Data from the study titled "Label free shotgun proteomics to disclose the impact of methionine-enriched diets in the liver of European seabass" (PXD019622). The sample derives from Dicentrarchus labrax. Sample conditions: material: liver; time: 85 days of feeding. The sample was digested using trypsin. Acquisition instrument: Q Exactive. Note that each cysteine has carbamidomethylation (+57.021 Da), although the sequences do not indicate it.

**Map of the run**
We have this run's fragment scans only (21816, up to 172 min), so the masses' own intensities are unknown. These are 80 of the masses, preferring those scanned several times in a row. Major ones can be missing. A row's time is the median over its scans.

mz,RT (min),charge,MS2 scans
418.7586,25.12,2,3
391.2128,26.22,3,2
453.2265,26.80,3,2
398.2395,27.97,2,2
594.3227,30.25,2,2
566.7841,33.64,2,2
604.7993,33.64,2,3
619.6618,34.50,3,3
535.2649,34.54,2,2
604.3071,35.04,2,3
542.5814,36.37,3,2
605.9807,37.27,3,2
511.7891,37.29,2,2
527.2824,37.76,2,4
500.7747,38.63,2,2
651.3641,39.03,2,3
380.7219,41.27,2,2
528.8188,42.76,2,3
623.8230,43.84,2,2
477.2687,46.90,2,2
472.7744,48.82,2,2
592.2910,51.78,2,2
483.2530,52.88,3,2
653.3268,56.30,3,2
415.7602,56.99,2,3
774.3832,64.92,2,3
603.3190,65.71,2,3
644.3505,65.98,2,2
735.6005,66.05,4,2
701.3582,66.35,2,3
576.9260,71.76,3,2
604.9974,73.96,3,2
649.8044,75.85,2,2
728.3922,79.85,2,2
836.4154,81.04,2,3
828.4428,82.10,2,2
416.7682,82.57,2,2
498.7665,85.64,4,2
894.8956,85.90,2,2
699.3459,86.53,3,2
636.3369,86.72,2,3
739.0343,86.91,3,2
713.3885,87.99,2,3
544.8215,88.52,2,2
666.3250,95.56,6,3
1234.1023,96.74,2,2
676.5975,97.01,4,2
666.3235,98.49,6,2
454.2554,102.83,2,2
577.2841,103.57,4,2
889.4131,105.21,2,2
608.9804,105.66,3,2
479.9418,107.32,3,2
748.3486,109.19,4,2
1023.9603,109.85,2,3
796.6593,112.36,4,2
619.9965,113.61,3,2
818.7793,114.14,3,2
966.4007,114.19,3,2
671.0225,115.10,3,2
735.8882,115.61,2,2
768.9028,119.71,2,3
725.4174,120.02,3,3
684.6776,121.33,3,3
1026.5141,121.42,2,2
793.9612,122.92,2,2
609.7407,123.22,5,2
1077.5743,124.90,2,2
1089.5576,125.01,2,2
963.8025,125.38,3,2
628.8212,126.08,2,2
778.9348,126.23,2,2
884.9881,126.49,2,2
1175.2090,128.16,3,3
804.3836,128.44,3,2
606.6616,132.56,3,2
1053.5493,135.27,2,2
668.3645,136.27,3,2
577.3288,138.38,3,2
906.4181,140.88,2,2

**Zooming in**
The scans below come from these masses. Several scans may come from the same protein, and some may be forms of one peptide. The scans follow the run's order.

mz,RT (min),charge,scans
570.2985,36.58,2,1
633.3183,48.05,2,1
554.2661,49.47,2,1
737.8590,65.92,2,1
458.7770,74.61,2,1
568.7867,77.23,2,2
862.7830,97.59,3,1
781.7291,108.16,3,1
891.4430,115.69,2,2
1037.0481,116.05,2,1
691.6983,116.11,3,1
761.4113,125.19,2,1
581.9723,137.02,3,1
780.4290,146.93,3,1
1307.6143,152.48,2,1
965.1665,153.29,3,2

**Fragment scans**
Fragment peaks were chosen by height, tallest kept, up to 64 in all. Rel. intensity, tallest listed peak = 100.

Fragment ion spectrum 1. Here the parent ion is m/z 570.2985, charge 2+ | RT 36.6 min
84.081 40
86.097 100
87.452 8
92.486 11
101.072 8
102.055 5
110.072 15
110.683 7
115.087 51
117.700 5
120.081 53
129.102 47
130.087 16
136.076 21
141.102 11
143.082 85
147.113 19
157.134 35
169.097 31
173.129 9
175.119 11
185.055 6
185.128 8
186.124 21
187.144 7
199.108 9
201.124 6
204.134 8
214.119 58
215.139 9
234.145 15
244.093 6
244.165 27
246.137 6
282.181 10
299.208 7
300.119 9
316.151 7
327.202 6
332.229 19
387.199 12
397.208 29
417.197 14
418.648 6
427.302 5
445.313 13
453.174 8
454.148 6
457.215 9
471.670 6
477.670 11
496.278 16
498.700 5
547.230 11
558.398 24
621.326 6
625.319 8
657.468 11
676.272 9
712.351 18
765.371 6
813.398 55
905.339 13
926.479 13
Labelled peaks: y1 +K = 147.113, y2 +S = 234.145, y3 +Y = 397.208, y4 +V = 496.278, y5 +E = 625.319, y6 +S = 712.351, y7 +T = 813.398, y8 +I = 926.479, b2 +AA = 143.082, b3 +A = 214.119, b4 +I = 327.202, y1-H2O = 129.102, y1-NH3 = 130.087, a2 = 115.087, a3 = 186.124, a4 = 299.208, internal AI-CO = 157.134, internal AI = 185.128, internal IT-CO = 187.144, internal IT = 215.139, internal SEV = 316.151, internal TSEV = 417.197, Imm-K-NH3 = 84.081, Imm-L/I = 86.097, Imm-E = 102.055, Imm-Y = 136.076
Proposed peptide: AAAITSEVYSK (0.99)
Source protein: FACT complex subunit (A0A8C4DJA3)

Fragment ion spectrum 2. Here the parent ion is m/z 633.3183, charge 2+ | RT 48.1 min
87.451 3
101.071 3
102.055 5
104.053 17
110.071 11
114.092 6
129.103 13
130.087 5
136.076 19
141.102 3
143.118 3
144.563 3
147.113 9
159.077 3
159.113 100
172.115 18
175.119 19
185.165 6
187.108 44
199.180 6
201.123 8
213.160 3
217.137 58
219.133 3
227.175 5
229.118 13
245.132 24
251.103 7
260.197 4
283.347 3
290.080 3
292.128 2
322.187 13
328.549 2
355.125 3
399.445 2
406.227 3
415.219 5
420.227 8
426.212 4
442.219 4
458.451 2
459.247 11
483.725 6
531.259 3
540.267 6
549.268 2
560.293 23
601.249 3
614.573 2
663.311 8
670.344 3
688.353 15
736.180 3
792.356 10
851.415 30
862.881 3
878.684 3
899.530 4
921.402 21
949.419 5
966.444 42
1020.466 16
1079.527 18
Labelled peaks: -
Proposed peptide: unknown

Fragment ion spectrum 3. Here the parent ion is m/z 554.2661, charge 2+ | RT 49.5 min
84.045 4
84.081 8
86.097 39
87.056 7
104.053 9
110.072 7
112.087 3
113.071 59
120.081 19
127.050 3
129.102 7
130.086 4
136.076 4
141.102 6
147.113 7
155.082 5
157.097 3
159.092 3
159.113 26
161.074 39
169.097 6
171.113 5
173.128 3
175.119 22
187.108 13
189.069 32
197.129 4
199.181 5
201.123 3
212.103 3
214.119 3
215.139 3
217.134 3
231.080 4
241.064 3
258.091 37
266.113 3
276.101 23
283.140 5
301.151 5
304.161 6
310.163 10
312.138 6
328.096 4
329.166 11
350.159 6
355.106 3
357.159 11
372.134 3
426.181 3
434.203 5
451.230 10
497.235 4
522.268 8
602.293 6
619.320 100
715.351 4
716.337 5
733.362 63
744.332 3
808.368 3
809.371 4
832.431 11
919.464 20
Labelled peaks: y1 +R = 175.119, y2 +E = 304.161, y3 +F = 451.230, y4 +A = 522.268, y5 +P = 619.320, y5²⁺ = 310.163, y6 +N = 733.362, y7 +V = 832.431, y8 +S = 919.464, b2 +GM = 189.069, b3 +S = 276.101, y3-NH3 = 434.203, y5-NH3 = 602.293, y6-H2O = 715.351, y6-NH3 = 716.337, b3-H2O = 258.091, b4-H2O = 357.159, a2 = 161.074, internal PA-CO = 141.102, internal SV-CO = 159.113, internal PA = 169.097, internal SV = 187.108, internal NP = 212.103, internal VN = 214.119, internal NPA = 283.140, internal SVN = 301.151, Imm-E-H2O = 84.045, Imm-N = 87.056, Imm-M = 104.053, Imm-R-NH3 = 112.087, Imm-F = 120.081
Proposed peptide: GMSVNPAFER (0.99)
Source protein: DEP domain-containing protein (zgc:152951, A0A8C4DD34)

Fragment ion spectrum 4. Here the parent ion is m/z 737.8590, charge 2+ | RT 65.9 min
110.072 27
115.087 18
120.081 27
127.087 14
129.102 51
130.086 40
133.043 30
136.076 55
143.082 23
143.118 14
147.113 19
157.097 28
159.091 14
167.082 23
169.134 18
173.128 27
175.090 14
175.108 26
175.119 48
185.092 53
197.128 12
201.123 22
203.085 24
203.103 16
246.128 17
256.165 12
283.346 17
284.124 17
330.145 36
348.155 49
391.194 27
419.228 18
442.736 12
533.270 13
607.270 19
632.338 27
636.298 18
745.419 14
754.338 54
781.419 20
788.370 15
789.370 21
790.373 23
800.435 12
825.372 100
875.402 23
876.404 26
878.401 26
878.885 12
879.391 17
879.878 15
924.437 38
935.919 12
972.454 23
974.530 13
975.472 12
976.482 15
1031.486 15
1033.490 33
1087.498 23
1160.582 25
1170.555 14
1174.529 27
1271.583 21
Labelled peaks: -
Proposed peptide: unknown

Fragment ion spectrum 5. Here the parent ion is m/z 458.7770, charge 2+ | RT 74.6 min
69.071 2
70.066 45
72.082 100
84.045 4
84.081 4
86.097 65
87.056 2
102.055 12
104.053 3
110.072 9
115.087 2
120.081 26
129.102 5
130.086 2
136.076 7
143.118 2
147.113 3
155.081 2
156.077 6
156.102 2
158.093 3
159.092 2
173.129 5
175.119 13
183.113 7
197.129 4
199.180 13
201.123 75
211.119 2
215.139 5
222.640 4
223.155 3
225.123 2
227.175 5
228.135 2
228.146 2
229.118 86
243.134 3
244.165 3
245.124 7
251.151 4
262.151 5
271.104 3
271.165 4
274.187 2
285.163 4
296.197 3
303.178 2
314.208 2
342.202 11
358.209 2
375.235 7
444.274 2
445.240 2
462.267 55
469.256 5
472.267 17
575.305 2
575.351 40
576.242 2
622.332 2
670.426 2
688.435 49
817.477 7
Labelled peaks: y1 +R = 175.119, y2 +S = 262.151, y3 +L = 375.235, y4 +S = 462.267, y5 +L = 575.351, y6 +L = 688.435, y7 +E = 817.477, b2 +VE = 229.118, b3 +L = 342.202, y1-NH3 = 158.093, y2-NH3 = 245.124, y3-NH3 = 358.209, y4-NH3 = 445.240, y6-H2O = 670.426, a2 = 201.123, a3 = 314.208, internal LL-CO = 199.180, internal EL-CO = 215.139, internal EL-H2O = 225.123, internal LL = 227.175, internal EL = 243.134, Imm-V = 72.082, Imm-E-H2O = 84.045, Imm-L/I = 86.097, Imm-E = 102.055
Proposed peptide: VELLSLSR (0.99)
Source protein: DEP domain-containing protein (zgc:152951, A0A8C4DD34)

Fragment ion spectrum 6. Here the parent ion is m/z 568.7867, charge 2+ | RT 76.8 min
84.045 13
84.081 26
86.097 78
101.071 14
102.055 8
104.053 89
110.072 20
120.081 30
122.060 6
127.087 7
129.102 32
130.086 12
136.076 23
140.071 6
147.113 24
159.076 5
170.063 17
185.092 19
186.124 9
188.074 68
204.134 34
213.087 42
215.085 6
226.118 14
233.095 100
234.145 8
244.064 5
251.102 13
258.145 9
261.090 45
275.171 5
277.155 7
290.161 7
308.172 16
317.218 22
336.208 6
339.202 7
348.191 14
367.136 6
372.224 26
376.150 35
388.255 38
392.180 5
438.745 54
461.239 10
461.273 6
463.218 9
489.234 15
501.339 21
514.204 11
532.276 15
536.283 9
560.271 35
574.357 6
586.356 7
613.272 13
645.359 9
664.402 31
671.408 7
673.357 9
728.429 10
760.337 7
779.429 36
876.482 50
Labelled peaks: y1 +K = 147.113, y2 +G = 204.134, y3 +L = 317.218, y4 +A = 388.255, y5 +L = 501.339, y6 +Y = 664.402, y7 +D = 779.429, y8 +P = 876.482, y8²⁺ = 438.745, b2 +ME = 261.090, y1-H2O = 129.102, y1-NH3 = 130.086, y2-H2O = 186.124, a2 = 233.095, precursor-NH3²⁺ = 560.271, internal PD-CO = 185.092, internal PD = 213.087, internal YL = 277.155, internal YLA = 348.191, internal PDY = 376.150, internal DYL = 392.180, internal YLAL = 461.273, internal DYLA = 463.218, internal PDYL = 489.234, internal PDYLAL = 673.357, Imm-E-H2O = 84.045, Imm-K-NH3 = 84.081, Imm-L/I = 86.097, Imm-E = 102.055, Imm-M = 104.053, Imm-Y = 136.076
Proposed peptide: MEPDYLALGK (0.99)
Source protein: Protein disulfide-isomerase A4 (PDIA4, E6ZII6)
Likely co-fragmented peptide: NDHFVFMTQTLPQK, charge 3, m/z 569.28; its peaks: y2 = 275.171, b3 = 367.136, y3 = 372.224, b4 = 514.204, y5 = 586.356, b5 = 613.272, b6 = 760.337

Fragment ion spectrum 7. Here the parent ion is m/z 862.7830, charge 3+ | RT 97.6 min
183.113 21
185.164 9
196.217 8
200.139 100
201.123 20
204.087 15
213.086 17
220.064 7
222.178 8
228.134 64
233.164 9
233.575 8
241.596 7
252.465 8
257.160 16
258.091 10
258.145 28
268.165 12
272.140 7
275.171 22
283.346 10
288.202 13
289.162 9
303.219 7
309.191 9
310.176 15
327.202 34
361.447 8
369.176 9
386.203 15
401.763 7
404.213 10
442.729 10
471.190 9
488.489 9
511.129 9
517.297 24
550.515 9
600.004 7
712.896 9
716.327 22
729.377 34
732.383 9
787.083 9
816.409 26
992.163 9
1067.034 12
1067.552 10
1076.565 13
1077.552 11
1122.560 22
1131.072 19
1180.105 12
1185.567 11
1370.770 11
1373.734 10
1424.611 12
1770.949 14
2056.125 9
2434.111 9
Labelled peaks: y2 +QK = 275.171, y3 +E = 404.213, y4 +I = 517.297, y6 +PD = 729.377, y7 +S = 816.409, y9 +FL = 1076.565, y12 +PTV = 1373.734, y20²⁺ = 1180.105, b2 +NL = 228.134, b3 +V = 327.202, y2-H2O = 257.160, y2-NH3 = 258.145, y3-H2O = 386.203, b3-H2O = 309.191, b3-NH3 = 310.176, a2 = 200.139, internal TV-H2O = 183.113, internal TV = 201.123, internal PD = 213.086
Proposed peptide: NLVQNNCLTRPTVFLSPDIEQK (0.90)
Source protein: SWI/SNF complex subunit SMARCC1 (smarcc1a, A0A8C4GEV1)

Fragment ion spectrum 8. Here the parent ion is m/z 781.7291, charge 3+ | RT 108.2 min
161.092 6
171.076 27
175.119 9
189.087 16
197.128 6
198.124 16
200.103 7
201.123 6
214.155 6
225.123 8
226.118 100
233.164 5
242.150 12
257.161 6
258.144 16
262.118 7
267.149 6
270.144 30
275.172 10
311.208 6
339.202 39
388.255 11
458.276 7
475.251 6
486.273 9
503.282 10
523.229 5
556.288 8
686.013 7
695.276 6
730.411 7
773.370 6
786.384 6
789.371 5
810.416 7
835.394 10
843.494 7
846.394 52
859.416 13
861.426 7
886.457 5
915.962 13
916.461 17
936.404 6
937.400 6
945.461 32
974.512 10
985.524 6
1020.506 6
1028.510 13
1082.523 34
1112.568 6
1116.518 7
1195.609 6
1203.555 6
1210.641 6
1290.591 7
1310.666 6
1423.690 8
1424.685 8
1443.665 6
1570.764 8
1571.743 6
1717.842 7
Labelled peaks: y2 +QK = 275.172, y3 +L = 388.255, y4 +D = 503.282, y7 +GND = 789.371, y8 +G = 846.394, y9 +V = 945.461, y10 +H = 1082.523, y11 +I = 1195.609, y13 +NN = 1423.690, y14 +F = 1570.764, y15 +F = 1717.842, y15²⁺ = 859.416, y16²⁺ +I = 915.962, y18²⁺ +PQ = 1028.510, y18³⁺ = 686.013, b2 +ST = 189.087, y2-H2O = 257.161, y2-NH3 = 258.144, b2-H2O = 171.076, b3-H2O = 270.144, a2 = 161.092, internal VP = 197.128, internal PQ-CO = 198.124, internal TV = 201.123, internal QI-CO = 214.155, internal PQ = 226.118, internal QI = 242.150, internal FN = 262.118, internal PQI = 339.202, internal PQIF = 486.273, internal FFNN = 523.229, y16²⁺ iso1 = 916.461, y13 iso1 = 1424.685
Proposed peptide: STVPQIFFNNIHVGGNDDLQK (0.99)
Source protein: DEP domain-containing protein (zgc:152951, A0A8C4DD34)

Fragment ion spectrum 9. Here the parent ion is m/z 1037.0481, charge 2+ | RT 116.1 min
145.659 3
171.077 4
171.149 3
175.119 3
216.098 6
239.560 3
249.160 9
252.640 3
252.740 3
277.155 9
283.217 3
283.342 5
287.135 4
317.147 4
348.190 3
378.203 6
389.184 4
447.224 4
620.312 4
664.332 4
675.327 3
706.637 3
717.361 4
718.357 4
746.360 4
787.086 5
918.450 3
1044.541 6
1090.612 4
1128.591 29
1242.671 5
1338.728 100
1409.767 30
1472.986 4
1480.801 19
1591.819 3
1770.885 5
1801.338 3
Labelled peaks: y1 +R = 175.119, y5 = 675.327, y8 +TAA = 918.450, y10 +PL = 1128.591, y12 +PL = 1338.728, y13 +A = 1409.767, y14 +A = 1480.801, b2 +YL = 277.155, b3 +T = 378.203, b6 +SQA = 664.332, b4-H2O = 447.224, b7-H2O = 717.361, a2 = 249.160, internal SQ = 216.098, internal SQA = 287.135, internal TSQ = 317.147
Proposed peptide: YLTSQAAPLPLTAAEEELR (0.99)
Source protein: Twinfilin-1 (twf1a, A0A8C4GWN9)

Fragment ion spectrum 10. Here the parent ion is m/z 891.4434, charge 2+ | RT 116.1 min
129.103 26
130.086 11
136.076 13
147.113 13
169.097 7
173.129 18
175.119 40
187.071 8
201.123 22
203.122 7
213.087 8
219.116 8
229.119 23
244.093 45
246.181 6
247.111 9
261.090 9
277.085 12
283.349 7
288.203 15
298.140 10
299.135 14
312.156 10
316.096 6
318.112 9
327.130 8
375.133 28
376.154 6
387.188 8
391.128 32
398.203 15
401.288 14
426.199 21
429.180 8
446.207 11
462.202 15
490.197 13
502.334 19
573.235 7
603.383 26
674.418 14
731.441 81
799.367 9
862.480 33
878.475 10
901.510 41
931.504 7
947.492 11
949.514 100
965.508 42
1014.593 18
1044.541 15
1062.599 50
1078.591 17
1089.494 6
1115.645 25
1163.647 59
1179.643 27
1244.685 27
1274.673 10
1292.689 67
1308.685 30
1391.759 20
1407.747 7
Labelled peaks: -
Proposed peptide: none found

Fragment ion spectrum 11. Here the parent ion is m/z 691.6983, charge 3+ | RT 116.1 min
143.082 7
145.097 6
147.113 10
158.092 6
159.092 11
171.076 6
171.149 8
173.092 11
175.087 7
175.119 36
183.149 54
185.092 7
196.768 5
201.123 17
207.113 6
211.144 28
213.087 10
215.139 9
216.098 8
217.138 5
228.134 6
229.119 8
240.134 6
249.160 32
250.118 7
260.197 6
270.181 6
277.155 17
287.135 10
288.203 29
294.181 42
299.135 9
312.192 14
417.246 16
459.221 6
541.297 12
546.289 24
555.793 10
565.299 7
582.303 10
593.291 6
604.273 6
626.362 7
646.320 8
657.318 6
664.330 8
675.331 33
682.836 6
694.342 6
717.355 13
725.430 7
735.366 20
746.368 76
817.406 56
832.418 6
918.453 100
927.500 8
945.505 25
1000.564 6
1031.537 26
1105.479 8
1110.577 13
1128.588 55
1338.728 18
The same neutral mass as scan 9, at another charge and at about the same time. The peaks in common include scan 9's b2, b6, y1, y5, y8, y10 and y12.
Labelled peaks: y1 +R = 175.119, y2 +L = 288.203, y3 +E = 417.246, y4 +E = 546.289, y5 +E = 675.331, y6 +A = 746.368, y7 +A = 817.406, y8 +T = 918.453, y9 +L = 1031.537, y10 +P = 1128.588, y12 +PL = 1338.728, b2 +YL = 277.155, b5 +TSQ = 593.291, b6 +A = 664.330, b7 +A = 735.366, b8 +P = 832.418, b9 +L = 945.505, y1-NH3 = 158.092, y5-H2O = 657.318, y10-H2O = 1110.577, y10-H2O²⁺ = 555.793, b6-H2O = 646.320, b7-H2O = 717.355, b9-H2O = 927.500, a2 = 249.160, a5 = 565.299, internal AA = 143.082, internal TA-CO = 145.097, internal TA = 173.092, internal PL-CO = 183.149, internal PL = 211.144, internal LT = 215.139, internal SQ = 216.098, internal AAP = 240.134, internal SQA = 287.135, internal PLT-H2O = 294.181, internal PLT = 312.192
Proposed peptide: YLTSQAAPLPLTAAEEELR (0.99)
Source protein: Twinfilin-1 (twf1a, A0A8C4GWN9)

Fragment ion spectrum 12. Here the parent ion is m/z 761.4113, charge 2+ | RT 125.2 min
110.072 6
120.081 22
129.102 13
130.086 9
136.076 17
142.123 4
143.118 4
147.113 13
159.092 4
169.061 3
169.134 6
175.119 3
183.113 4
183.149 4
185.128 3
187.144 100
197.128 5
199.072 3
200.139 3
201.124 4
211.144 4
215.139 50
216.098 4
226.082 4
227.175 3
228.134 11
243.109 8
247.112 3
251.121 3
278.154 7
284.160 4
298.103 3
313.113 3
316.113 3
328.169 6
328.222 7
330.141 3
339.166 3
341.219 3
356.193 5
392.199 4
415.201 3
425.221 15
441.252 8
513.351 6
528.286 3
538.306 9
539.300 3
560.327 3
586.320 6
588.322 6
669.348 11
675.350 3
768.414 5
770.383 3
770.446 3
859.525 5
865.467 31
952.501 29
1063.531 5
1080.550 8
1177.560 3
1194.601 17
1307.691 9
Labelled peaks: -
Proposed peptide: not identified

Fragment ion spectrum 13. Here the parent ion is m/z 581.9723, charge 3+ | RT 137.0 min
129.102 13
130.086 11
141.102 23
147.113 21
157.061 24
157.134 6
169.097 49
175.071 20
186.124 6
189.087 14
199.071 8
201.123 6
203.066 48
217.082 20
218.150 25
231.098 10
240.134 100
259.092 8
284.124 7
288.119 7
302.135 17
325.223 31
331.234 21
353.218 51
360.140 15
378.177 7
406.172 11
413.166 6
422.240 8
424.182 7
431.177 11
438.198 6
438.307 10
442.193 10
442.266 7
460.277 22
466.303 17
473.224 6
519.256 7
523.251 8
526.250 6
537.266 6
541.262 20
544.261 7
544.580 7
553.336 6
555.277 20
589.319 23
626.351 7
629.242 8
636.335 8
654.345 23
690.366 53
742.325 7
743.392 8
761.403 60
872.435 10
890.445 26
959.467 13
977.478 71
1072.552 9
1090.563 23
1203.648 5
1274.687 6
Labelled peaks: -
Proposed peptide: no confident match

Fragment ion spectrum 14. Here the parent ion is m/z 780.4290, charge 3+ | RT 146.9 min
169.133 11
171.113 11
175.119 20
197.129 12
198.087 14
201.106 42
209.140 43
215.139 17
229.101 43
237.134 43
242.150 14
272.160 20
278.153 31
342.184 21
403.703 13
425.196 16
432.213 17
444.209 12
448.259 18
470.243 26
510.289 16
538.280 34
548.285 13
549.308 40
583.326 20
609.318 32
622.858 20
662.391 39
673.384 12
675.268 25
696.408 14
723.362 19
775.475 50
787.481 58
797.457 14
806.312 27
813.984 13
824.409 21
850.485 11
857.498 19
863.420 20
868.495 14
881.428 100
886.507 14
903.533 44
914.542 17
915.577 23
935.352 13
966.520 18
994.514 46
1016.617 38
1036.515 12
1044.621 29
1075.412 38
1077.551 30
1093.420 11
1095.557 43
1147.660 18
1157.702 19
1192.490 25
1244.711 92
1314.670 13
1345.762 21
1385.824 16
Labelled peaks: y2 +MK = 278.153, y4 +AV = 448.259, y5 +T = 549.308, y6 +I = 662.391, y7 +L = 775.475, y8 +Q = 903.533, y9 +L = 1016.617, y10 +M = 1147.660, y11 +P = 1244.711, y11²⁺ = 622.858, y12 +T = 1345.762, y12²⁺ = 673.384, b2 +HV = 237.134, b4 +GM = 425.196, b5 +I = 538.280, b6 +A = 609.318, b8 +GG = 723.362, b9 +T = 824.409, b10 +G = 881.428, b11 +I = 994.514, b12 +T = 1095.557, b12²⁺ = 548.285, y8-NH3 = 886.507, b9-H2O²⁺ = 403.703, b10-H2O = 863.420, b10-H2O²⁺ = 432.213, b12-H2O = 1077.551, a2 = 209.140, a5 = 510.289, a11 = 966.520, internal GI = 171.113, internal IT-H2O = 197.129, internal PM-CO = 201.106, internal IT = 215.139, internal PM = 229.101, internal LQ = 242.150, internal TGI = 272.160, internal PML = 342.184, internal PMLQ = 470.243, internal PMLQL = 583.326, internal PMLQLI = 696.408
Proposed peptide: HVGMIAGGTGITPMLQLITAVMK (0.99)
Source protein: NADH-cytochrome b5 reductase (LOC127359285, A0A8C4I1R2)

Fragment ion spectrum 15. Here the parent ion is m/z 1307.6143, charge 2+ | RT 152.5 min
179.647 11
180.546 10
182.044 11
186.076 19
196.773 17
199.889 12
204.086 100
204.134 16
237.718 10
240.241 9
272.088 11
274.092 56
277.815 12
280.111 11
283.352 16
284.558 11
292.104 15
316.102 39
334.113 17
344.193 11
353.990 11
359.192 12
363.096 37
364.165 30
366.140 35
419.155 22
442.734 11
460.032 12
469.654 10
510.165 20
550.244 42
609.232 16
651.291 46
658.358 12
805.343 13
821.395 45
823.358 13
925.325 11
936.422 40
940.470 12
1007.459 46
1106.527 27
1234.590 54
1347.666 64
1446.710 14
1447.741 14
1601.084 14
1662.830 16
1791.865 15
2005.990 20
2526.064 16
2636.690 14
Labelled peaks: y2 +GK = 204.134, y3 +C = 364.165, y4 +W = 550.244, y5 +T = 651.291, y7 +GL = 821.395, y8 +D = 936.422, y9 +A = 1007.459, y10 +V = 1106.527, y12 +GA = 1234.590, y13 +L = 1347.666, y17 = 1791.865, y19 +TL = 2005.990, b3 +SDC = 363.096, b4 +F = 510.165, b5 +V = 609.232, b7 +TL = 823.358
Proposed peptide: SDCFVTLEDTVLGAVADGLTWCGK (0.99)
Source protein: ADP-ribosyl cyclase/cyclic ADP-ribose hydrolase (LOC127369633, A0A8P4GLJ4)

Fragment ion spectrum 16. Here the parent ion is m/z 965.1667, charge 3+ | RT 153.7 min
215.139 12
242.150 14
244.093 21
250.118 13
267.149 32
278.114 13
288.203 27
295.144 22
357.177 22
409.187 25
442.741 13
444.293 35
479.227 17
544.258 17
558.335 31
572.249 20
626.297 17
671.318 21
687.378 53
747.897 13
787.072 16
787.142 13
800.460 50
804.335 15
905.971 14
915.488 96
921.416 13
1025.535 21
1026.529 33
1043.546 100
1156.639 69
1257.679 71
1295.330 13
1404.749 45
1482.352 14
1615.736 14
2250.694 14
Labelled peaks: y2 +LR = 288.203, y4 +GV = 444.293, y5 +N = 558.335, y6 +E = 687.378, y7 +I = 800.460, y8 +D = 915.488, y9 +Q = 1043.546, y10 +L = 1156.639, y11 +T = 1257.679, y12 +F = 1404.749, b2 +FF = 295.144, b3 +N = 409.187, b4 +Y = 572.249, b5 +V = 671.318, b7 +SY = 921.416, y9-H2O = 1025.535, y9-NH3 = 1026.529, a2 = 267.149, a4 = 544.258, internal TL = 215.139, internal LQ = 242.150, internal QD = 244.093, internal NY-CO = 250.118, internal NY = 278.114, internal LQD = 357.177
Proposed peptide: FFNYVSYLIGGEVFTLQDIENGVLR (0.99)
Source protein: DEP domain-containing protein (zgc:152951, A0A8C4DD34)

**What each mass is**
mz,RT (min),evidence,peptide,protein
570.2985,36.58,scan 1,AAAITSEVYSK,FACT complex subunit (A0A8C4DJA3)
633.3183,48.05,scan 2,no label,-
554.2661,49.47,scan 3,GMSVNPAFER,DEP domain-containing protein (A0A8C4DD34)
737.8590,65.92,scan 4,no label,-
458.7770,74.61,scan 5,VELLSLSR,DEP domain-containing protein (A0A8C4DD34)
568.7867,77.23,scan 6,MEPDYLALGK,PDIA4
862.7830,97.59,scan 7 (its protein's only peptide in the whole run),NLVQNNCLTRPTVFLSPDIEQK,smarcc1a (rests on one peptide)
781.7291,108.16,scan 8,STVPQIFFNNIHVGGNDDLQK,DEP domain-containing protein (A0A8C4DD34)
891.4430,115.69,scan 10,no label,-
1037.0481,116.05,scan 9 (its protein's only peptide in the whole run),YLTSQAAPLPLTAAEEELR,twf1a (rests on one peptide)
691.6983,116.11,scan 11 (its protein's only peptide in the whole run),YLTSQAAPLPLTAAEEELR,twf1a (rests on one peptide)
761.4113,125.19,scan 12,no label,-
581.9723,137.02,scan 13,no label,-
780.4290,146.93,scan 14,HVGMIAGGTGITPMLQLITAVMK,NADH-cytochrome b5 reductase (A0A8C4I1R2)
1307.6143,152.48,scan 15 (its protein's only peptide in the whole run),SDCFVTLEDTVLGAVADGLTWCGK,ADP-ribosyl cyclase/cyclic ADP-ribose hydrolase (A0A8P4GLJ4) (rests on one peptide)
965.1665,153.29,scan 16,FFNYVSYLIGGEVFTLQDIENGVLR,DEP domain-containing protein (A0A8C4DD34)

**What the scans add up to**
- Scans 3, 5, 8 and 16: 4 peptides of DEP domain-containing protein (zgc:152951, A0A8C4DD34). These scans cover residues 59-79, 267-276, 287-294 and 328-352 of its 493 residues.